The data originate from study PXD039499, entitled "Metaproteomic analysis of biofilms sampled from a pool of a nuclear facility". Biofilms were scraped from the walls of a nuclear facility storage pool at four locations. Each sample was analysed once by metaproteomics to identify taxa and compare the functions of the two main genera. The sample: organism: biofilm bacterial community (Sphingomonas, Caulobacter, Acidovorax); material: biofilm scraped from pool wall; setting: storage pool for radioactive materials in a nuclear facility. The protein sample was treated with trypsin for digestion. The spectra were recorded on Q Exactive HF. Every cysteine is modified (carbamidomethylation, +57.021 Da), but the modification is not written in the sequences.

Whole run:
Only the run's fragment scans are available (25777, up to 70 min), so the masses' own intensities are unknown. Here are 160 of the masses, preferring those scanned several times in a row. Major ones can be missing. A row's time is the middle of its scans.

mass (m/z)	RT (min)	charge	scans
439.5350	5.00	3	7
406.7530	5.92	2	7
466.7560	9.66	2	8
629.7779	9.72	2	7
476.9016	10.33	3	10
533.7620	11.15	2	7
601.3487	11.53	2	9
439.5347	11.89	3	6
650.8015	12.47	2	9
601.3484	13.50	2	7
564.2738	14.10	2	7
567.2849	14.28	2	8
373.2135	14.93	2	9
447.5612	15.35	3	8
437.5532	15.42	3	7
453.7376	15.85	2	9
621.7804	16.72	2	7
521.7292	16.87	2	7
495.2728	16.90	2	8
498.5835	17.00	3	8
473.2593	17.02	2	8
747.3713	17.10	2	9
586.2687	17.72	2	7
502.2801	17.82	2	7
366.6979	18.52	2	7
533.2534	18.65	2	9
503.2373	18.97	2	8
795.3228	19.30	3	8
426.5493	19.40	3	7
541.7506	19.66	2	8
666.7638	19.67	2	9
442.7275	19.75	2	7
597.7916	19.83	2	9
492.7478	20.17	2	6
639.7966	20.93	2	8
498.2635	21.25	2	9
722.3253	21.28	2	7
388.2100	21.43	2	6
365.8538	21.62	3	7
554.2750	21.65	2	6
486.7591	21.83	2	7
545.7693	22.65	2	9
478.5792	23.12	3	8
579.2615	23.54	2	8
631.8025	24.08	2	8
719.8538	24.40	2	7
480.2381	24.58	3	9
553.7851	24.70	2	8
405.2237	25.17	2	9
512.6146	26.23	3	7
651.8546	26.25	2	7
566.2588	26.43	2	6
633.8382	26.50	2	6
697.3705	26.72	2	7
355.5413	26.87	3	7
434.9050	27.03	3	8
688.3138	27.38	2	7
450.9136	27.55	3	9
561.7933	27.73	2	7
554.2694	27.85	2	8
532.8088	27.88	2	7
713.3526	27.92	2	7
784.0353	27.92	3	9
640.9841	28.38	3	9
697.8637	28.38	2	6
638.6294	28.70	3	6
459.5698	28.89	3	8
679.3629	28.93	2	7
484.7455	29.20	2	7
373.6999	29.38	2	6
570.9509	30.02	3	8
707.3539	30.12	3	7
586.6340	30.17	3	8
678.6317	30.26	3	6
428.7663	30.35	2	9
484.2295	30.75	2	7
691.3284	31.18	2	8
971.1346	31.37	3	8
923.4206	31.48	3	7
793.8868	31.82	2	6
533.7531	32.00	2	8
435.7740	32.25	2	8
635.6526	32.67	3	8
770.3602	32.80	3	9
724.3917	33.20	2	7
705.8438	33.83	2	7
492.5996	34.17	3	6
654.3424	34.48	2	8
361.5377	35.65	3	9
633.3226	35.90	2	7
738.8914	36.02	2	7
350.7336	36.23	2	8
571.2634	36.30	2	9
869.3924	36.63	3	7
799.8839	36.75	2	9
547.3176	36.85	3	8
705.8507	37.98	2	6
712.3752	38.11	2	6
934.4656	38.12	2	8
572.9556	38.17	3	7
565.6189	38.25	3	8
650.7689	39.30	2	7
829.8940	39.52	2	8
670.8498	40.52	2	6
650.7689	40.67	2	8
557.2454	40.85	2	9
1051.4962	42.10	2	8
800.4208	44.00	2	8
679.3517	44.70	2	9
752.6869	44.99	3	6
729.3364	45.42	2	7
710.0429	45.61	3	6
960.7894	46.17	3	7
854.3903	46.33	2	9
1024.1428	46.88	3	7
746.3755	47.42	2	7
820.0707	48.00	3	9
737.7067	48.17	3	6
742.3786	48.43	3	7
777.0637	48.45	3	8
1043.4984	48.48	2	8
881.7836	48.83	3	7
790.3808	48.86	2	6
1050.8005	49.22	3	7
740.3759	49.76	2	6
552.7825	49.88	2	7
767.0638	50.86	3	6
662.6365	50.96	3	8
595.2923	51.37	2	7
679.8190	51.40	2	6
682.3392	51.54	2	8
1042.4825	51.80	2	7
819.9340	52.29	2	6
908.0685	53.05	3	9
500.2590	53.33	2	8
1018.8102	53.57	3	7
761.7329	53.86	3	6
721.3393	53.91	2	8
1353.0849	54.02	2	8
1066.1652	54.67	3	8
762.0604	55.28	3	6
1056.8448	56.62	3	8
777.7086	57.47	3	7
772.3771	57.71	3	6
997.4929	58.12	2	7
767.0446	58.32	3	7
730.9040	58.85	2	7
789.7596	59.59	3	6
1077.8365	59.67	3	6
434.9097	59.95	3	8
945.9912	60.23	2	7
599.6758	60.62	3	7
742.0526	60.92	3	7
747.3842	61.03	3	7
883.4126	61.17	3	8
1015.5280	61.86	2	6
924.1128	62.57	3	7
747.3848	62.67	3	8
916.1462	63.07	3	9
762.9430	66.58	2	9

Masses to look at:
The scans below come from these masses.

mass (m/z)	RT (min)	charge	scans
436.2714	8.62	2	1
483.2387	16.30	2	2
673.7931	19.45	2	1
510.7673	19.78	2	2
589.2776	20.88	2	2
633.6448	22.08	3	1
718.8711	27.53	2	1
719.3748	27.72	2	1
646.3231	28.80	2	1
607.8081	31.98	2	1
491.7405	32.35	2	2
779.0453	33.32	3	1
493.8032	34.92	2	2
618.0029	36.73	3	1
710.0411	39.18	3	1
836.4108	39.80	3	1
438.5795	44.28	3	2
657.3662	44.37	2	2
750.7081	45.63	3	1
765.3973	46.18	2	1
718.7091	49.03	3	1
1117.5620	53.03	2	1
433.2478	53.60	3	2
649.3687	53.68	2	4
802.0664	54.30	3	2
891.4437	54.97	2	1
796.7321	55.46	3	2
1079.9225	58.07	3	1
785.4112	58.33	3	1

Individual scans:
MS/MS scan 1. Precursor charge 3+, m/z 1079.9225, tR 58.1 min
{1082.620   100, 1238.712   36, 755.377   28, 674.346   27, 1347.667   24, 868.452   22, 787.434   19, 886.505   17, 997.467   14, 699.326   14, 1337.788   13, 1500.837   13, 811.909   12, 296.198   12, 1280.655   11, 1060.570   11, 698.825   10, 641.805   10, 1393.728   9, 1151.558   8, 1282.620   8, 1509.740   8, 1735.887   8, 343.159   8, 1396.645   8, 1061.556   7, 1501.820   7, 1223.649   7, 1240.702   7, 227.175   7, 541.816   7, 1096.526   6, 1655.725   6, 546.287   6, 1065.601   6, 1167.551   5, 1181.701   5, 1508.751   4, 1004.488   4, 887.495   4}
Top hit: ILPAAAHLSGEYGIDNLYVGVPVVIGANGVEK with an M+2 precursor (confidence 0.99)
Annotated peaks:
{1082.620   100 "y11", 1238.712   36 "y13", 755.377   28 "unknown", 674.346   27 "y7", 1347.667   24 "unknown", 868.452   22 "b17^2+", 787.434   19 "y8", 886.505   17 "y9", 997.467   14 "unknown", 699.326   14 "unknown", 1337.788   13 "y14", 1500.837   13 "y15", 811.909   12 "b16^2+", 296.198   12 "int VPV", 1280.655   11 "b13", 1060.570   11 "b11", 698.825   10 "unknown", 641.805   10 "unknown", 1393.728   9 "b14", 1151.558   8 "unknown", 1282.620   8 "unknown", 1509.740   8 "unknown", 1735.887   8 "b17", 343.159   8 "int IDN", 1396.645   8 "unknown", 1061.556   7 "unknown", 1501.820   7 "unknown", 1223.649   7 "b12", 1240.702   7 "unknown", 227.175   7 "b2", 541.816   7 "y11^2+", 1096.526   6 "unknown", 1655.725   6 "unknown", 546.287   6 "y5", 1065.601   6 "y11-NH3", 1167.551   5 "unknown", 1181.701   5 "y12", 1508.751   4 "b15", 1004.488   4 "unknown", 887.495   4 "unknown"}

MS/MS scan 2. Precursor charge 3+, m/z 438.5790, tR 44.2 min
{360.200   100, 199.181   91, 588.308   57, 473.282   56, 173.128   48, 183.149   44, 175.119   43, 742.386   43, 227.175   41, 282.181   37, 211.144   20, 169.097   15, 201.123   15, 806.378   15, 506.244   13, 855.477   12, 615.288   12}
Top hit: LIAPIAM[Oxidation]DIGQR (confidence 0.99)
Annotated peaks:
{360.200   100 "y3", 199.181   91 "a2", 588.308   57 "y5", 473.282   56 "y4", 173.128   48 "unknown", 183.149   44 "int PI-CO", 175.119   43 "y1", 742.386   43 "y7-CH4SO", 227.175   41 "b2", 282.181   37 "int IAP", 211.144   20 "int PI", 169.097   15 "int AP", 201.123   15 "unknown", 806.378   15 "y7", 506.244   13 "unknown", 855.477   12 "unknown", 615.288   12 "unknown"}

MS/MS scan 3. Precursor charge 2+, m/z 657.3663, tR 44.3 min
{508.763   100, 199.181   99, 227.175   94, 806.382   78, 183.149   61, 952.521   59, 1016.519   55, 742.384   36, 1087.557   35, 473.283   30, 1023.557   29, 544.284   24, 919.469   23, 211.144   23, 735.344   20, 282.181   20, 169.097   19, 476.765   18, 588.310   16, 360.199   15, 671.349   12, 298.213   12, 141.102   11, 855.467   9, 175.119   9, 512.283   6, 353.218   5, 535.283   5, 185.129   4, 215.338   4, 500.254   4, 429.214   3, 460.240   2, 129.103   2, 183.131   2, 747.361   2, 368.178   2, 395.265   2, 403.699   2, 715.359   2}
Same neutral mass as scan 2, at another charge and at about the same time. The peaks in common include scan 2's b2, y1, y3, y4, y5 and y7.
Top hit: LIAPIAM[Oxidation]DIGQR (confidence 0.99)
Annotated peaks:
{508.763   100 "y9^2+", 199.181   99 "a2", 227.175   94 "b2", 806.382   78 "y7", 183.149   61 "int PI-CO", 952.521   59 "y9-CH4SO", 1016.519   55 "y9", 742.384   36 "y7-CH4SO", 1087.557   35 "y10", 473.283   30 "y4", 1023.557   29 "y10-CH4SO", 544.284   24 "y10^2+", 919.469   23 "y8", 211.144   23 "int PI", 735.344   20 "y6", 282.181   20 "int IAP", 169.097   19 "int AP", 476.765   18 "y9-CH4SO^2+", 588.310   16 "y5", 360.199   15 "y3", 671.349   12 "y6-CH4SO", 298.213   12 "b3", 141.102   11 "int AP-CO", 855.467   9 "y8-CH4SO", 175.119   9 "y1", 512.283   6 "y10-CH4SO^2+", 353.218   5 "int APIA", 535.283   5 "unknown", 185.129   4 "int IA", 215.338   4 "unknown", 500.254   4 "y9-NH3^2+", 429.214   3 "int PIAM[Oxidation]", 460.240   2 "y8^2+", 129.103   2 "unknown", 183.131   2 "unknown", 747.361   2 "unknown", 368.178   2 "y6^2+", 395.265   2 "b4", 403.699   2 "y7^2+", 715.359   2 "unknown"}

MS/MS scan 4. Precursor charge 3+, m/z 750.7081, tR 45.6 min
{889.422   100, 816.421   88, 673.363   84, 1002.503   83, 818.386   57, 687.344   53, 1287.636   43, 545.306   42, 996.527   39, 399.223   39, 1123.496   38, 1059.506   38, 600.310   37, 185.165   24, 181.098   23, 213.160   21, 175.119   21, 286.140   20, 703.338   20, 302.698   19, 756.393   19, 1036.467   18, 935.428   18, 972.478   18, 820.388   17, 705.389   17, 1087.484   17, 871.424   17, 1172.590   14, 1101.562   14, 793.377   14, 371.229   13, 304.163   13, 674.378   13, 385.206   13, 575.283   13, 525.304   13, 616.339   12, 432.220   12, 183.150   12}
Top hit: IPSAVGYQPTLSTDM[Oxidation]GALQER (confidence 0.99)
Annotated peaks:
{889.422   100 "unknown", 816.421   88 "b8", 673.363   84 "y6", 1002.503   83 "unknown", 818.386   57 "unknown", 687.344   53 "unknown", 1287.636   43 "unknown", 545.306   42 "y4", 996.527   39 "b10-H2O", 399.223   39 "int PTLS", 1123.496   38 "y10", 1059.506   38 "y10-CH4SO", 600.310   37 "unknown", 185.165   24 "unknown", 181.098   23 "unknown", 213.160   21 "unknown", 175.119   21 "y1", 286.140   20 "unknown", 703.338   20 "unknown", 302.698   19 "unknown", 756.393   19 "unknown", 1036.467   18 "y9", 935.428   18 "y8", 972.478   18 "y9-CH4SO", 820.388   17 "y7", 705.389   17 "unknown", 1087.484   17 "unknown", 871.424   17 "y8-CH4SO", 1172.590   14 "y11-CH4SO", 1101.562   14 "unknown", 793.377   14 "unknown", 371.229   13 "unknown", 304.163   13 "y2", 674.378   13 "unknown", 385.206   13 "unknown", 575.283   13 "int PSAVGY", 525.304   13 "b6", 616.339   12 "y5", 432.220   12 "y3", 183.150   12 "a2"}

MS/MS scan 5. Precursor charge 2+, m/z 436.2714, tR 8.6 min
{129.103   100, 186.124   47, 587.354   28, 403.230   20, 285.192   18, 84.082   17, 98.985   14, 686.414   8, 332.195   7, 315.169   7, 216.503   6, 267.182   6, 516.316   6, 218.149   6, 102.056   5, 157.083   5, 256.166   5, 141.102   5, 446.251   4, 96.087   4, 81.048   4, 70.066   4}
Top hit: GKVAIANAK (confidence 0.99)
Annotated peaks:
{129.103   100 "y1-H2O", 186.124   47 "b2", 587.354   28 "y6", 403.230   20 "y4", 285.192   18 "b3", 84.082   17 "immonium K-NH3", 98.985   14 "unknown", 686.414   8 "y7", 332.195   7 "y3", 315.169   7 "y3-NH3", 216.503   6 "unknown", 267.182   6 "b3-H2O", 516.316   6 "y5", 218.149   6 "y2", 102.056   5 "unknown", 157.083   5 "unknown", 256.166   5 "int AIA", 141.102   5 "unknown", 446.251   4 "unknown", 96.087   4 "unknown", 81.048   4 "unknown", 70.066   4 "unknown"}

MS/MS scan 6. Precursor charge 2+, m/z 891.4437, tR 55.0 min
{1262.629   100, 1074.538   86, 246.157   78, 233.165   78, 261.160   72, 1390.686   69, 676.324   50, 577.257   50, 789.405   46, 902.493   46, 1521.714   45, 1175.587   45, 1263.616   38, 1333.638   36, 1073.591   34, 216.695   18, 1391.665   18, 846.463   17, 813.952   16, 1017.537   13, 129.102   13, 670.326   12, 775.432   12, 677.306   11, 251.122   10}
Top hit: IFMGASTGDLLVSEDAR (confidence 0.99)
Annotated peaks:
{1262.629   100 "y12", 1074.538   86 "y10", 246.157   78 "y2", 233.165   78 "a2", 261.160   72 "b2", 1390.686   69 "y14", 676.324   50 "y6", 577.257   50 "y5", 789.405   46 "y7", 902.493   46 "y8", 1521.714   45 "y15", 1175.587   45 "y11", 1263.616   38 "unknown", 1333.638   36 "y13", 1073.591   34 "unknown", 216.695   18 "unknown", 1391.665   18 "unknown", 846.463   17 "unknown", 813.952   16 "unknown", 1017.537   13 "y9", 129.102   13 "unknown", 670.326   12 "unknown", 775.432   12 "unknown", 677.306   11 "unknown", 251.122   10 "unknown"}

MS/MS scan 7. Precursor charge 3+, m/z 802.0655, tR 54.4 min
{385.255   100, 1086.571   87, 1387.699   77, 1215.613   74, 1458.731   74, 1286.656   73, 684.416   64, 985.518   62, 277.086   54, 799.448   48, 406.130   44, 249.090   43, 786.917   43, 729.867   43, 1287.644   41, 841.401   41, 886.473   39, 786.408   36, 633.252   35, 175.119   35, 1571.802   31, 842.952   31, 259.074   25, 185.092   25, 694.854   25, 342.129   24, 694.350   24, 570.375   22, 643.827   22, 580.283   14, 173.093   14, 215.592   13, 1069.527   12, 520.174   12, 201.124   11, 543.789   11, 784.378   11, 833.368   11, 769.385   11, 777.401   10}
Top hit: M[Oxidation]EENLSLLATAETWDNGKPIR (confidence 0.99)
Annotated peaks:
{385.255   100 "y3", 1086.571   87 "y9", 1387.699   77 "y12", 1215.613   74 "y10", 1458.731   74 "y13", 1286.656   73 "y11", 684.416   64 "y6", 985.518   62 "y8", 277.086   54 "b2", 799.448   48 "y7", 406.130   44 "b3", 249.090   43 "a2", 786.917   43 "unknown", 729.867   43 "y13^2+", 1287.644   41 "unknown", 841.401   41 "unknown", 886.473   39 "y16^2+", 786.408   36 "y14^2+", 633.252   35 "b5", 175.119   35 "y1", 1571.802   31 "y14", 842.952   31 "y15^2+", 259.074   25 "b2-H2O", 185.092   25 "unknown", 694.854   25 "y12^2+ iso1", 342.129   24 "b3-CH4SO", 694.350   24 "y12^2+", 570.375   22 "y5", 643.827   22 "y11^2+", 580.283   14 "unknown", 173.093   14 "int AT", 215.592   13 "unknown", 1069.527   12 "y9-NH3", 520.174   12 "b4", 201.124   11 "int LS", 543.789   11 "y9^2+", 784.378   11 "unknown", 833.368   11 "b7", 769.385   11 "unknown", 777.401   10 "y14-H2O^2+"}

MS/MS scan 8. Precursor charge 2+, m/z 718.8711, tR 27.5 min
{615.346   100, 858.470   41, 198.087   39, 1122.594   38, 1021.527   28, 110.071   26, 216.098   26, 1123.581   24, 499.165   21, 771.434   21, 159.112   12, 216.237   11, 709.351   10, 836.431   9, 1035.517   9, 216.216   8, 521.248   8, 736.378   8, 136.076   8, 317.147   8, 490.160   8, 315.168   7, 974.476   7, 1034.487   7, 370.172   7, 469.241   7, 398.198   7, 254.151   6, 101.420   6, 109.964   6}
Top hit: GSAVTYSGVPSGQVK (confidence 0.90)
Annotated peaks:
{615.346   100 "y6", 858.470   41 "y9", 198.087   39 "b3-H2O", 1122.594   38 "y11", 1021.527   28 "y10", 110.071   26 "unknown", 216.098   26 "b3", 1123.581   24 "unknown", 499.165   21 "unknown", 771.434   21 "y8", 159.112   12 "unknown", 216.237   11 "unknown", 709.351   10 "unknown", 836.431   9 "unknown", 1035.517   9 "unknown", 216.216   8 "unknown", 521.248   8 "unknown", 736.378   8 "unknown", 136.076   8 "immonium Y", 317.147   8 "unknown", 490.160   8 "unknown", 315.168   7 "b4", 974.476   7 "unknown", 1034.487   7 "unknown", 370.172   7 "int PSGQ", 469.241   7 "int PSGQV", 398.198   7 "b5-H2O", 254.151   6 "int GVP", 101.420   6 "unknown", 109.964   6 "unknown"}

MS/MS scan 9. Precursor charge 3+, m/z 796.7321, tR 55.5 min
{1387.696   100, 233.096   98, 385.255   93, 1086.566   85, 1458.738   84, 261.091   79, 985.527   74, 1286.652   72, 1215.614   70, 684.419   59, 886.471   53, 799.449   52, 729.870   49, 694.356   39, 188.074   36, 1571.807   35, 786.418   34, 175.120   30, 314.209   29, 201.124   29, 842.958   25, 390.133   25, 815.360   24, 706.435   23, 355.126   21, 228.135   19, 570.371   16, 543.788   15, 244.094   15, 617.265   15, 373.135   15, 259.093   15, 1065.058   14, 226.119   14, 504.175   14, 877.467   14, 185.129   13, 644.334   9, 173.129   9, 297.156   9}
Against scan 7, the neutral mass is about 16.00 Da lighter. Recurring here: that scan's y12, y12^2+, y13, y13^2+, y14, y14^2+, y15^2+ and y16^2+. Moved by the same mass: that scan's b2 to 261.091, b3 to 390.133, b4 to 504.175, b5 to 617.265.
Top hit: MEENLSLLATAETWDNGKPIR (confidence 0.99)
Annotated peaks:
{1387.696   100 "y12", 233.096   98 "a2", 385.255   93 "y3", 1086.566   85 "y9", 1458.738   84 "y13", 261.091   79 "b2", 985.527   74 "y8", 1286.652   72 "y11", 1215.614   70 "y10", 684.419   59 "y6", 886.471   53 "y16^2+", 799.449   52 "y7", 729.870   49 "y13^2+", 694.356   39 "y12^2+", 188.074   36 "unknown", 1571.807   35 "y14", 786.418   34 "y14^2+", 175.120   30 "y1", 314.209   29 "int LSL", 201.124   29 "int LS", 842.958   25 "y15^2+", 390.133   25 "b3", 815.360   24 "unknown", 706.435   23 "unknown", 355.126   21 "int EEN-H2O", 228.135   19 "int NL", 570.371   16 "y5", 543.788   15 "y9^2+", 244.094   15 "int EN", 617.265   15 "b5", 373.135   15 "int EEN", 259.093   15 "int EE", 1065.058   14 "unknown", 226.119   14 "unknown", 504.175   14 "b4", 877.467   14 "y16-H2O^2+", 185.129   13 "int LA", 644.334   9 "unknown", 173.129   9 "int LS-CO", 297.156   9 "unknown"}

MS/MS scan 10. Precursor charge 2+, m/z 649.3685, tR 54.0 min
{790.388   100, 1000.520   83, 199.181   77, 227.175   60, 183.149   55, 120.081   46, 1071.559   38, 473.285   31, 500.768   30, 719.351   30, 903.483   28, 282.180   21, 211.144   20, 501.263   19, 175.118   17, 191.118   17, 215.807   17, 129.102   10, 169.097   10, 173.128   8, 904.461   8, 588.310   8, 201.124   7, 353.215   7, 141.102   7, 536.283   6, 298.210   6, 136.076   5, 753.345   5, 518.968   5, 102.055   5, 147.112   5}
Relative to scan 2, the neutral mass is about 15.99 Da lighter. The peaks in common include that scan's b2, y1, y4 and y5. Shifted by that mass: that scan's y7 to 790.388.
Top hit: LIAPIAMDIGQR (confidence 0.99)
Annotated peaks:
{790.388   100 "y7", 1000.520   83 "y9", 199.181   77 "a2", 227.175   60 "b2", 183.149   55 "int PI-CO", 120.081   46 "unknown", 1071.559   38 "y10", 473.285   31 "y4", 500.768   30 "y9^2+", 719.351   30 "y6", 903.483   28 "y8", 282.180   21 "int IAP", 211.144   20 "int PI", 501.263   19 "unknown", 175.118   17 "y1", 191.118   17 "unknown", 215.807   17 "unknown", 129.102   10 "unknown", 169.097   10 "int AP", 173.128   8 "unknown", 904.461   8 "unknown", 588.310   8 "y5", 201.124   7 "unknown", 353.215   7 "int APIA", 141.102   7 "int AP-CO", 536.283   6 "y10^2+", 298.210   6 "b3", 136.076   5 "unknown", 753.345   5 "unknown", 518.968   5 "unknown", 102.055   5 "unknown", 147.112   5 "unknown"}

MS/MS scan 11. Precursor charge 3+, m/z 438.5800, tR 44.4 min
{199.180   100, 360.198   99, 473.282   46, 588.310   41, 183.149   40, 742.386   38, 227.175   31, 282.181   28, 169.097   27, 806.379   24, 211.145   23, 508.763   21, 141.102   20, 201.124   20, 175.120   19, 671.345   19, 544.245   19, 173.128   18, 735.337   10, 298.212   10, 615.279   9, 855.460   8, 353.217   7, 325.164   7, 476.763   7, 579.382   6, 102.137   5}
The same neutral mass as scan 3, in a different charge state and at about the same time. The peaks in common include scan 3's b3, y1, y3, y4, y5, y6, y7 and y9^2+.
Top hit: LIAPIAM[Oxidation]DIGQR (confidence 0.99)
Annotated peaks:
{199.180   100 "a2", 360.198   99 "y3", 473.282   46 "y4", 588.310   41 "y5", 183.149   40 "int PI-CO", 742.386   38 "y7-CH4SO", 227.175   31 "b2", 282.181   28 "int IAP", 169.097   27 "int AP", 806.379   24 "y7", 211.145   23 "int PI", 508.763   21 "y9^2+", 141.102   20 "int AP-CO", 201.124   20 "unknown", 175.120   19 "y1", 671.345   19 "y6-CH4SO", 544.245   19 "int PIAM[Oxidation]D", 173.128   18 "unknown", 735.337   10 "y6", 298.212   10 "b3", 615.279   9 "unknown", 855.460   8 "unknown", 353.217   7 "int APIA", 325.164   7 "unknown", 476.763   7 "y9-CH4SO^2+", 579.382   6 "b6", 102.137   5 "unknown"}

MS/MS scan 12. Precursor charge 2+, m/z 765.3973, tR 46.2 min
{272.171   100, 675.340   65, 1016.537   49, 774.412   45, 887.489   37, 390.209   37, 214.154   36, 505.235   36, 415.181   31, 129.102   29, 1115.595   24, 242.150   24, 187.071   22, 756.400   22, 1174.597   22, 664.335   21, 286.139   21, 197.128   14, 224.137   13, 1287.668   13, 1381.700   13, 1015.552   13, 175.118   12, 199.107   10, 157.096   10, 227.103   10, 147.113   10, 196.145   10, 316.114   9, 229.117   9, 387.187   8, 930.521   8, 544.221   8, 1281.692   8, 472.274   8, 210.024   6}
Top hit: VGEEVEIVGINDTR (confidence 0.95)
Annotated peaks:
{272.171   100 "unknown", 675.340   65 "y6", 1016.537   49 "y9", 774.412   45 "y7", 887.489   37 "y8", 390.209   37 "unknown", 214.154   36 "unknown", 505.235   36 "y4", 415.181   31 "b4", 129.102   29 "a2", 1115.595   24 "y10", 242.150   24 "unknown", 187.071   22 "int GE", 756.400   22 "unknown", 1174.597   22 "unknown", 664.335   21 "unknown", 286.139   21 "b3", 197.128   14 "unknown", 224.137   13 "unknown", 1287.668   13 "unknown", 1381.700   13 "unknown", 1015.552   13 "unknown", 175.118   12 "y1", 199.107   10 "unknown", 157.096   10 "b2", 227.103   10 "unknown", 147.113   10 "unknown", 196.145   10 "unknown", 316.114   9 "int GEE", 229.117   9 "int EV", 387.187   8 "a4", 930.521   8 "unknown", 544.221   8 "unknown", 1281.692   8 "unknown", 472.274   8 "unknown", 210.024   6 "unknown"}

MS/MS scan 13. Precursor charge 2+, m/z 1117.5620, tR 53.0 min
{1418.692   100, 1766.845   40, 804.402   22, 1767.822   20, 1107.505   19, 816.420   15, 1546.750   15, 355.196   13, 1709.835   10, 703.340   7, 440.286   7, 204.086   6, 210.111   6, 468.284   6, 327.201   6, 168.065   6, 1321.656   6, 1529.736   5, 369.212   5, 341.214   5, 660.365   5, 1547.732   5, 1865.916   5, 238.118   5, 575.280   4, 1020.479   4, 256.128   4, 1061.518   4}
Against scan 4, this peptide measures about 15.99 Da lighter. Recurring here: that scan's b8. Moved by the same mass: scan 4's y7 to 804.402, y9 to 1020.479, y10 to 1107.505.
Top hit: IPSAVGYQPTLSTDMGALQER (confidence 0.90)
Annotated peaks:
{1418.692   100 "y13", 1766.845   40 "y16", 804.402   22 "y7", 1767.822   20 "unknown", 1107.505   19 "y10", 816.420   15 "b8", 1546.750   15 "y14", 355.196   13 "int PSAV", 1709.835   10 "y15", 703.340   7 "unknown", 440.286   7 "a5", 204.086   6 "unknown", 210.111   6 "unknown", 468.284   6 "b5", 327.201   6 "unknown", 168.065   6 "unknown", 1321.656   6 "y12", 1529.736   5 "y14-NH3", 369.212   5 "b4", 341.214   5 "unknown", 660.365   5 "unknown", 1547.732   5 "unknown", 1865.916   5 "y17", 238.118   5 "int PSA-H2O", 575.280   4 "int PSAVGY", 1020.479   4 "y9", 256.128   4 "int PSA", 1061.518   4 "unknown"}

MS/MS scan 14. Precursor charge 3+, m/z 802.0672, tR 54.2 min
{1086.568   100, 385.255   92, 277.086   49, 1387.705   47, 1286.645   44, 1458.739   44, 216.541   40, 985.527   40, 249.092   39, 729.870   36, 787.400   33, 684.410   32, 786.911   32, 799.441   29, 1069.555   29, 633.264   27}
The same precursor as scan 7 and at about the same time. Recurring here: that scan's y6, y7, y8, y9, y11, y12, y13 and y13^2+.
Top hit: M[Oxidation]EENLSLLATAETWDNGKPIR (confidence 0.99)
Annotated peaks:
{1086.568   100 "y9", 385.255   92 "y3", 277.086   49 "b2", 1387.705   47 "y12", 1286.645   44 "y11", 1458.739   44 "y13", 216.541   40 "unknown", 985.527   40 "y8", 249.092   39 "a2", 729.870   36 "y13^2+", 787.400   33 "unknown", 684.410   32 "y6", 786.911   32 "unknown", 799.441   29 "y7", 1069.555   29 "y9-NH3", 633.264   27 "b5"}

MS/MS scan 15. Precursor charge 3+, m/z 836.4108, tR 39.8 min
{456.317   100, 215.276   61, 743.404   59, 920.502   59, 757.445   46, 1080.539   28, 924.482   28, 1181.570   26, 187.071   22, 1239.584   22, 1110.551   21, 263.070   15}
Top hit: LNRNPTIDGEESTCYSVDPVLK (confidence 0.90)
Annotated peaks:
{456.317   100 "y4", 215.276   61 "unknown", 743.404   59 "unknown", 920.502   59 "y8", 757.445   46 "y7", 1080.539   28 "y9", 924.482   28 "b8", 1181.570   26 "y10", 187.071   22 "int GE", 1239.584   22 "b11", 1110.551   21 "b10", 263.070   15 "unknown"}

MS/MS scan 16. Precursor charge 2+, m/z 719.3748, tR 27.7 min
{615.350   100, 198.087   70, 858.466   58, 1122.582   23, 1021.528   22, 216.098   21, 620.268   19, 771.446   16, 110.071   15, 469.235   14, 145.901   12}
Top hit: GSAVTYSGVPSGQVK with an M+1 precursor (confidence 0.90)
Annotated peaks:
{615.350   100 "y6", 198.087   70 "b3-H2O", 858.466   58 "y9", 1122.582   23 "y11", 1021.528   22 "y10", 216.098   21 "b3", 620.268   19 "unknown", 771.446   16 "y8", 110.071   15 "unknown", 469.235   14 "unknown", 145.901   12 "unknown"}

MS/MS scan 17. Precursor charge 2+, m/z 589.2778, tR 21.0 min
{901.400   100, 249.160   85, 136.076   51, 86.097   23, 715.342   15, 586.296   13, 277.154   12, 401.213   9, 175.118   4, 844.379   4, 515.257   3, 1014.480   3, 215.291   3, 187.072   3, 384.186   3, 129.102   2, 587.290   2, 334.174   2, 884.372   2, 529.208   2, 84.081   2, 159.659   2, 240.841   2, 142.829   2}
Top hit: YIGEEANPER (confidence 0.99)
Annotated peaks:
{901.400   100 "y8", 249.160   85 "a2", 136.076   51 "immonium Y", 86.097   23 "immonium L/I", 715.342   15 "y6", 586.296   13 "y5", 277.154   12 "b2", 401.213   9 "y3", 175.118   4 "y1", 844.379   4 "y7", 515.257   3 "y4", 1014.480   3 "y9", 215.291   3 "unknown", 187.072   3 "int GE", 384.186   3 "y3-NH3", 129.102   2 "unknown", 587.290   2 "unknown", 334.174   2 "b3", 884.372   2 "y8-NH3", 529.208   2 "unknown", 84.081   2 "unknown", 159.659   2 "unknown", 240.841   2 "unknown", 142.829   2 "unknown"}

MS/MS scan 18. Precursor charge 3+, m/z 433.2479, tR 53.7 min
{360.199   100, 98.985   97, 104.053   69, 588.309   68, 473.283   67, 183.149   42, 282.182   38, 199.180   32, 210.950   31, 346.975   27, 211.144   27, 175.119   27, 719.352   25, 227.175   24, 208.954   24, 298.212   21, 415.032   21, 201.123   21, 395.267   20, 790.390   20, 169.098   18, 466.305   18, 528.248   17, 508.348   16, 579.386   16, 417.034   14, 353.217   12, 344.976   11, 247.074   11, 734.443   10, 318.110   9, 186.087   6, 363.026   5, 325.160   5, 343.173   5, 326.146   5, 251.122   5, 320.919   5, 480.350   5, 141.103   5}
Same neutral mass as scan 10, in a different charge state and at about the same time. The peaks in common include that scan's b2, b3, y1, y4, y5, y6 and y7.
Top hit: LIAPIAMDIGQR (confidence 0.99)
Annotated peaks:
{360.199   100 "y3", 98.985   97 "unknown", 104.053   69 "immonium M", 588.309   68 "y5", 473.283   67 "y4", 183.149   42 "int PI-CO", 282.182   38 "int IAP", 199.180   32 "a2", 210.950   31 "unknown", 346.975   27 "unknown", 211.144   27 "int PI", 175.119   27 "y1", 719.352   25 "y6", 227.175   24 "b2", 208.954   24 "unknown", 298.212   21 "b3", 415.032   21 "unknown", 201.123   21 "unknown", 395.267   20 "b4", 790.390   20 "y7", 169.098   18 "int AP", 466.305   18 "unknown", 528.248   17 "int PIAMD", 508.348   16 "b5", 579.386   16 "b6", 417.034   14 "unknown", 353.217   12 "int APIA", 344.976   11 "unknown", 247.074   11 "int MD", 734.443   10 "unknown", 318.110   9 "int AMD", 186.087   6 "int GQ", 363.026   5 "unknown", 325.160   5 "unknown", 343.173   5 "y3-NH3", 326.146   5 "unknown", 251.122   5 "unknown", 320.919   5 "unknown", 480.350   5 "unknown", 141.103   5 "int AP-CO"}

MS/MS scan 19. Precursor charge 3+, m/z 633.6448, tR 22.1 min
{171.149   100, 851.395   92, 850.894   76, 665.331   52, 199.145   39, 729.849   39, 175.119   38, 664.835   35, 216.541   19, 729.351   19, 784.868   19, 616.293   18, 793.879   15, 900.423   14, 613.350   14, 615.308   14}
Top hit: VVDQETGAELEDNRPAR (confidence 0.90)
Annotated peaks:
{171.149   100 "a2", 851.395   92 "y15^2+ iso1", 850.894   76 "y15^2+", 665.331   52 "y12^2+ iso1", 199.145   39 "b2", 729.849   39 "unknown", 175.119   38 "y1", 664.835   35 "y12^2+", 216.541   19 "unknown", 729.351   19 "b7", 784.868   19 "y14-NH3^2+", 616.293   18 "unknown", 793.879   15 "unknown", 900.423   14 "y16^2+", 613.350   14 "y5", 615.308   14 "unknown"}

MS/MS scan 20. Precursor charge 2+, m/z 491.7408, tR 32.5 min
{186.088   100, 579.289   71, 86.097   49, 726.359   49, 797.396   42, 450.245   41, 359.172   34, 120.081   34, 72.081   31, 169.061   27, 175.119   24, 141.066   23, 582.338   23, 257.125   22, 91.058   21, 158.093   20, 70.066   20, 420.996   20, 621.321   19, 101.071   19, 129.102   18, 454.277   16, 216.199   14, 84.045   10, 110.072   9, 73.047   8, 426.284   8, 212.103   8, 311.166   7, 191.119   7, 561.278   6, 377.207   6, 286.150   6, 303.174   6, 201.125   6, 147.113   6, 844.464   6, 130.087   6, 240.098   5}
Top hit: ANAFEFQR (confidence 0.99)
Annotated peaks:
{186.088   100 "b2", 579.289   71 "y4", 86.097   49 "unknown", 726.359   49 "y5", 797.396   42 "y6", 450.245   41 "y3", 359.172   34 "unknown", 120.081   34 "immonium F", 72.081   31 "unknown", 169.061   27 "b2-NH3", 175.119   24 "y1", 141.066   23 "unknown", 582.338   23 "unknown", 257.125   22 "b3", 91.058   21 "unknown", 158.093   20 "a2", 70.066   20 "unknown", 420.996   20 "unknown", 621.321   19 "unknown", 101.071   19 "immonium Q", 129.102   18 "unknown", 454.277   16 "unknown", 216.199   14 "unknown", 84.045   10 "immonium E-H2O", 110.072   9 "unknown", 73.047   8 "unknown", 426.284   8 "unknown", 212.103   8 "unknown", 311.166   7 "unknown", 191.119   7 "unknown", 561.278   6 "y4-H2O", 377.207   6 "unknown", 286.150   6 "y2-NH3", 303.174   6 "y2", 201.125   6 "unknown", 147.113   6 "unknown", 844.464   6 "unknown", 130.087   6 "unknown", 240.098   5 "b3-NH3"}

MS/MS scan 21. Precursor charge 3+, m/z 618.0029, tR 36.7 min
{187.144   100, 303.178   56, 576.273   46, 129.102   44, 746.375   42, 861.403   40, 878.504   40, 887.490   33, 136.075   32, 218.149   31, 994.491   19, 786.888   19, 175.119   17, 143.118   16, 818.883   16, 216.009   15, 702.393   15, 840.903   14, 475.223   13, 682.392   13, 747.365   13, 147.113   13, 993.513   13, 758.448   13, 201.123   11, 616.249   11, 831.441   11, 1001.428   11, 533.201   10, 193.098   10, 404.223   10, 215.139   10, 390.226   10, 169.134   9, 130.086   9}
Top hit: ASLGGKPAPVIDGLTGDQR (confidence 0.99)
Annotated peaks:
{187.144   100 "unknown", 303.178   56 "y2", 576.273   46 "y5", 129.102   44 "unknown", 746.375   42 "y7", 861.403   40 "y8", 878.504   40 "b10", 887.490   33 "unknown", 136.075   32 "unknown", 218.149   31 "unknown", 994.491   19 "unknown", 786.888   19 "unknown", 175.119   17 "y1", 143.118   16 "unknown", 818.883   16 "unknown", 216.009   15 "unknown", 702.393   15 "unknown", 840.903   14 "unknown", 475.223   13 "y4", 682.392   13 "b8", 747.365   13 "unknown", 147.113   13 "unknown", 993.513   13 "unknown", 758.448   13 "unknown", 201.123   11 "unknown", 616.249   11 "unknown", 831.441   11 "unknown", 1001.428   11 "unknown", 533.201   10 "unknown", 193.098   10 "unknown", 404.223   10 "unknown", 215.139   10 "unknown", 390.226   10 "b9^2+", 169.134   9 "unknown", 130.086   9 "unknown"}

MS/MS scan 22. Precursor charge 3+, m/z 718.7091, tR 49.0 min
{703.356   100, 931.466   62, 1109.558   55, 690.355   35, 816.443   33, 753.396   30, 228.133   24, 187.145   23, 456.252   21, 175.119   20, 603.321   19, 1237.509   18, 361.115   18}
Top hit: GAERPEIIENIDIGGPSMVR with an M+1 precursor (confidence 0.90)
Annotated peaks:
{703.356   100 "y7", 931.466   62 "y9", 1109.558   55 "b10", 690.355   35 "unknown", 816.443   33 "y8", 753.396   30 "b7", 228.133   24 "int NI", 187.145   23 "unknown", 456.252   21 "unknown", 175.119   20 "y1", 603.321   19 "b11-NH3^2+", 1237.509   18 "unknown", 361.115   18 "unknown"}

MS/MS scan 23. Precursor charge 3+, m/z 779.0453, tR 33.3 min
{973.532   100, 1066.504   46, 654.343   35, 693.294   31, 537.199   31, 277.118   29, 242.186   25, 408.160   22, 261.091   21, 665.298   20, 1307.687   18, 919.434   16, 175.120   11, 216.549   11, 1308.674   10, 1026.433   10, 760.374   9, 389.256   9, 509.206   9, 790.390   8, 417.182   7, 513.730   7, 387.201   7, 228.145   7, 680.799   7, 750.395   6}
Top hit: unknown

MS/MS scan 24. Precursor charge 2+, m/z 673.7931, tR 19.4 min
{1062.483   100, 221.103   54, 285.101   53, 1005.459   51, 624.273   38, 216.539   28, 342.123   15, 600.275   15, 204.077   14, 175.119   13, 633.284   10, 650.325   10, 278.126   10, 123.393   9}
Top hit: M[Oxidation]HGPEEAAFADR (confidence 0.90)
Annotated peaks:
{1062.483   100 "y10", 221.103   54 "b2-CH4SO", 285.101   53 "b2", 1005.459   51 "y9", 624.273   38 "unknown", 216.539   28 "unknown", 342.123   15 "b3", 600.275   15 "y11^2+", 204.077   14 "unknown", 175.119   13 "y1", 633.284   10 "unknown", 650.325   10 "y6", 278.126   10 "b3-CH4SO", 123.393   9 "unknown"}

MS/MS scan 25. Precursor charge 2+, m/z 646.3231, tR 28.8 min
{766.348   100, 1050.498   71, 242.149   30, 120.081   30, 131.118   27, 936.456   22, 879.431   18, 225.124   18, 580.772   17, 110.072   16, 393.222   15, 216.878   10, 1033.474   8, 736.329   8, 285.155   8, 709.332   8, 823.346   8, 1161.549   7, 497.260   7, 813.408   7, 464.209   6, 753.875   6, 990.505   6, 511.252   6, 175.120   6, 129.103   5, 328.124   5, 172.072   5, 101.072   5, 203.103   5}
Top hit: IQNGIGGSGDFAR (confidence 0.99)
Annotated peaks:
{766.348   100 "y8", 1050.498   71 "y11", 242.149   30 "b2", 120.081   30 "immonium F", 131.118   27 "unknown", 936.456   22 "y10", 879.431   18 "y9", 225.124   18 "b2-NH3", 580.772   17 "y12-H2O^2+", 110.072   16 "unknown", 393.222   15 "y3", 216.878   10 "unknown", 1033.474   8 "y11-NH3", 736.329   8 "unknown", 285.155   8 "int NGI", 709.332   8 "y7", 823.346   8 "unknown", 1161.549   7 "unknown", 497.260   7 "unknown", 813.408   7 "unknown", 464.209   6 "unknown", 753.875   6 "unknown", 990.505   6 "unknown", 511.252   6 "unknown", 175.120   6 "y1", 129.103   5 "unknown", 328.124   5 "unknown", 172.072   5 "int NG", 101.072   5 "immonium Q", 203.103   5 "unknown"}

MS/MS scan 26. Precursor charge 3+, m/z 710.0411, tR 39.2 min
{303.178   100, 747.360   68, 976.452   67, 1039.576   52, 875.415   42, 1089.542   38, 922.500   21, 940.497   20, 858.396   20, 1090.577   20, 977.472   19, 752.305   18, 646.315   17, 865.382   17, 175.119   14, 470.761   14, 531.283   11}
Top hit: KPTAIVNDTVLTQTDIDQR (confidence 0.90)
Annotated peaks:
{303.178   100 "y2", 747.360   68 "y6", 976.452   67 "y8", 1039.576   52 "b10", 875.415   42 "y7", 1089.542   38 "y9", 922.500   21 "b9-H2O", 940.497   20 "b9", 858.396   20 "y7-NH3", 1090.577   20 "unknown", 977.472   19 "unknown", 752.305   18 "unknown", 646.315   17 "y5", 865.382   17 "unknown", 175.119   14 "y1", 470.761   14 "b9^2+", 531.283   11 "y4"}

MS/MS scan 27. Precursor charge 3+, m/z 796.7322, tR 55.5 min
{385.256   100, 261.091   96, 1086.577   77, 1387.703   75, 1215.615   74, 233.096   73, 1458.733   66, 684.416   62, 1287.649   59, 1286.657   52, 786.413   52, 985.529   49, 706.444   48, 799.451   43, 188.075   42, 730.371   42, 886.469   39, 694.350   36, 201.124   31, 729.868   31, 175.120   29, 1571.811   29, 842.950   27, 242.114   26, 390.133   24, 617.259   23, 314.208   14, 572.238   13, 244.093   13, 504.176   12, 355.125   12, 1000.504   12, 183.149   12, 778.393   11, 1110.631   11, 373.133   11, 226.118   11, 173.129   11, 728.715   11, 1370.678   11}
The same precursor as scan 9 and at about the same time. Shared peaks include that scan's y12, y12^2+, y13, y13^2+, y14, y14^2+, y15^2+ and y16^2+.
Top hit: MEENLSLLATAETWDNGKPIR (confidence 0.99)
Annotated peaks:
{385.256   100 "y3", 261.091   96 "b2", 1086.577   77 "y9", 1387.703   75 "y12", 1215.615   74 "y10", 233.096   73 "a2", 1458.733   66 "y13", 684.416   62 "y6", 1287.649   59 "y11 iso1", 1286.657   52 "y11", 786.413   52 "y14^2+", 985.529   49 "y8", 706.444   48 "unknown", 799.451   43 "y7", 188.075   42 "unknown", 730.371   42 "y13^2+ iso1", 886.469   39 "y16^2+", 694.350   36 "y12^2+", 201.124   31 "int LS", 729.868   31 "y13^2+", 175.120   29 "y1", 1571.811   29 "y14", 842.950   27 "y15^2+", 242.114   26 "unknown", 390.133   24 "b3", 617.259   23 "b5", 314.208   14 "int LSL", 572.238   13 "unknown", 244.093   13 "int EN", 504.176   12 "b4", 355.125   12 "int EEN-H2O", 1000.504   12 "unknown", 183.149   12 "unknown", 778.393   11 "unknown", 1110.631   11 "unknown", 373.133   11 "int EEN", 226.118   11 "unknown", 173.129   11 "int LS-CO", 728.715   11 "unknown", 1370.678   11 "y12-NH3"}

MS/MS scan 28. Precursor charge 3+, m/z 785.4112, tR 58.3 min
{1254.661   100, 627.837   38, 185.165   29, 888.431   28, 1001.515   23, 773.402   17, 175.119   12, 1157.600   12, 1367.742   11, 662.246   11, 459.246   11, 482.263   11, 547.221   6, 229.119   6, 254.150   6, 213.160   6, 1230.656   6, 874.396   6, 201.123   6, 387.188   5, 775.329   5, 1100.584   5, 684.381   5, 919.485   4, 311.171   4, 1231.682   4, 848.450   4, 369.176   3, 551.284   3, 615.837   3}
Top hit: VIDCTGLDILPGVIDSQVHFR (confidence 0.99)
Annotated peaks:
{1254.661   100 "unknown", 627.837   38 "y11^2+", 185.165   29 "a2", 888.431   28 "y7", 1001.515   23 "y8", 773.402   17 "y6", 175.119   12 "y1", 1157.600   12 "y10", 1367.742   11 "y12", 662.246   11 "unknown", 459.246   11 "y3", 482.263   11 "int PGVID", 547.221   6 "unknown", 229.119   6 "int ID", 254.150   6 "int PGV", 213.160   6 "b2", 1230.656   6 "unknown", 874.396   6 "b8", 201.123   6 "int ID-CO", 387.188   5 "int TGLD", 775.329   5 "unknown", 1100.584   5 "unknown", 684.381   5 "y12^2+", 919.485   4 "unknown", 311.171   4 "unknown", 1231.682   4 "unknown", 848.450   4 "unknown", 369.176   3 "unknown", 551.284   3 "unknown", 615.837   3 "unknown"}

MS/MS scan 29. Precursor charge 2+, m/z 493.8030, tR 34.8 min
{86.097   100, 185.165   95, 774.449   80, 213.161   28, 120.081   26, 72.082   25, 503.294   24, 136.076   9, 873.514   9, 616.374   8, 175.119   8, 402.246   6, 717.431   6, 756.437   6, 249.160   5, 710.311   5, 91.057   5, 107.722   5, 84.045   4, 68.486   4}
Top hit: IVGTLTLNR (confidence 0.99)
Annotated peaks:
{86.097   100 "immonium L/I", 185.165   95 "a2", 774.449   80 "y7", 213.161   28 "b2", 120.081   26 "unknown", 72.082   25 "immonium V", 503.294   24 "y4", 136.076   9 "unknown", 873.514   9 "y8", 616.374   8 "y5", 175.119   8 "y1", 402.246   6 "y3", 717.431   6 "y6", 756.437   6 "y7-H2O", 249.160   5 "unknown", 710.311   5 "unknown", 91.057   5 "unknown", 107.722   5 "unknown", 84.045   4 "unknown", 68.486   4 "unknown"}

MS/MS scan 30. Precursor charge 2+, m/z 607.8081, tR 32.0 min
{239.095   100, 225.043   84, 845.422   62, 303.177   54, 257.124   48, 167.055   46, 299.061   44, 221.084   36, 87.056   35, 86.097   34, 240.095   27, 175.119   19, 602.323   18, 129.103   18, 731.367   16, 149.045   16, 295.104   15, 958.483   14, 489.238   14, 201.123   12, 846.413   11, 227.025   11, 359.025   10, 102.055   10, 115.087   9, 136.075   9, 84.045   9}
Top hit: AANLNELADGAR (confidence 0.99)
Annotated peaks:
{239.095   100 "unknown", 225.043   84 "unknown", 845.422   62 "unknown", 303.177   54 "y3", 257.124   48 "b3", 167.055   46 "unknown", 299.061   44 "unknown", 221.084   36 "unknown", 87.056   35 "immonium N", 86.097   34 "immonium L/I", 240.095   27 "b3-NH3", 175.119   19 "y1", 602.323   18 "y6", 129.103   18 "unknown", 731.367   16 "y7", 149.045   16 "unknown", 295.104   15 "unknown", 958.483   14 "y9", 489.238   14 "y5", 201.123   12 "unknown", 846.413   11 "unknown", 227.025   11 "unknown", 359.025   10 "unknown", 102.055   10 "immonium E", 115.087   9 "a2", 136.075   9 "unknown", 84.045   9 "immonium E-H2O"}

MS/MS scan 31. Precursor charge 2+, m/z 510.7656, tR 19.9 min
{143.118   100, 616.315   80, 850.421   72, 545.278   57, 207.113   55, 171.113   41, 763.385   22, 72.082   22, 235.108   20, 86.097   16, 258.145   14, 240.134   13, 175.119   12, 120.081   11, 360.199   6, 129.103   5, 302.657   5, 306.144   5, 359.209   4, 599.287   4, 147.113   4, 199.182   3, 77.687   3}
Top hit: AVSFAGQNAR (confidence 0.99)
Annotated peaks:
{143.118   100 "a2", 616.315   80 "y6", 850.421   72 "y8", 545.278   57 "y5", 207.113   55 "int SF-CO", 171.113   41 "b2", 763.385   22 "y7", 72.082   22 "immonium V", 235.108   20 "int SF", 86.097   16 "unknown", 258.145   14 "b3", 240.134   13 "b3-H2O", 175.119   12 "y1", 120.081   11 "immonium F", 360.199   6 "y3", 129.103   5 "unknown", 302.657   5 "unknown", 306.144   5 "int SFA", 359.209   4 "unknown", 599.287   4 "y6-NH3", 147.113   4 "unknown", 199.182   3 "unknown", 77.687   3 "unknown"}

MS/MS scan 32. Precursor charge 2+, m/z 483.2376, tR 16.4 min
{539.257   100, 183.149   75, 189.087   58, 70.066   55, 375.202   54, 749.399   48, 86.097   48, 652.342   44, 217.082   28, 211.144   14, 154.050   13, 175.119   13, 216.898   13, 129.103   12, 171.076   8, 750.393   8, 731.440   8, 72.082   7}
Top hit: SEPIYNSR (confidence 0.85)
Annotated peaks:
{539.257   100 "y4", 183.149   75 "int PI-CO", 189.087   58 "a2", 70.066   55 "immonium P", 375.202   54 "y6^2+", 749.399   48 "y6", 86.097   48 "immonium L/I", 652.342   44 "y5", 217.082   28 "b2", 211.144   14 "int PI", 154.050   13 "unknown", 175.119   13 "y1", 216.898   13 "unknown", 129.103   12 "unknown", 171.076   8 "unknown", 750.393   8 "unknown", 731.440   8 "unknown", 72.082   7 "unknown"}

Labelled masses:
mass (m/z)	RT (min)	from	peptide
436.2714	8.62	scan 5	GKVAIANAK
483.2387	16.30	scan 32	SEPIYNSR
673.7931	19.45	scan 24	M[Oxidation]HGPEEAAFADR
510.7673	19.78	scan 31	AVSFAGQNAR
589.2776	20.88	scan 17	YIGEEANPER
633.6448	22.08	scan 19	VVDQETGAELEDNRPAR
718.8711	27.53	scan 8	GSAVTYSGVPSGQVK
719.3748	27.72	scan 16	GSAVTYSGVPSGQVK with an M+1 precursor
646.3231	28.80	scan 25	IQNGIGGSGDFAR
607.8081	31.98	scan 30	AANLNELADGAR
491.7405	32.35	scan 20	ANAFEFQR
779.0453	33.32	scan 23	unknown
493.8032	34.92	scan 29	IVGTLTLNR
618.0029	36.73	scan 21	ASLGGKPAPVIDGLTGDQR
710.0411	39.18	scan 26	KPTAIVNDTVLTQTDIDQR
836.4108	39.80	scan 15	LNRNPTIDGEESTCYSVDPVLK
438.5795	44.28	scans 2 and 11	LIAPIAM[Oxidation]DIGQR
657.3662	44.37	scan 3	LIAPIAM[Oxidation]DIGQR
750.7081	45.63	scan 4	IPSAVGYQPTLSTDM[Oxidation]GALQER
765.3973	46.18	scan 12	VGEEVEIVGINDTR
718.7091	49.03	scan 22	GAERPEIIENIDIGGPSMVR with an M+1 precursor
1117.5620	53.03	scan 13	IPSAVGYQPTLSTDMGALQER
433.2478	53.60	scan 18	LIAPIAMDIGQR
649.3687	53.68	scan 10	LIAPIAMDIGQR
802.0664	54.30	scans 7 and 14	M[Oxidation]EENLSLLATAETWDNGKPIR
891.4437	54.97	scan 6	IFMGASTGDLLVSEDAR
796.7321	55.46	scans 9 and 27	MEENLSLLATAETWDNGKPIR
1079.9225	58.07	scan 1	ILPAAAHLSGEYGIDNLYVGVPVVIGANGVEK with an M+2 precursor
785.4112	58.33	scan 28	VIDCTGLDILPGVIDSQVHFR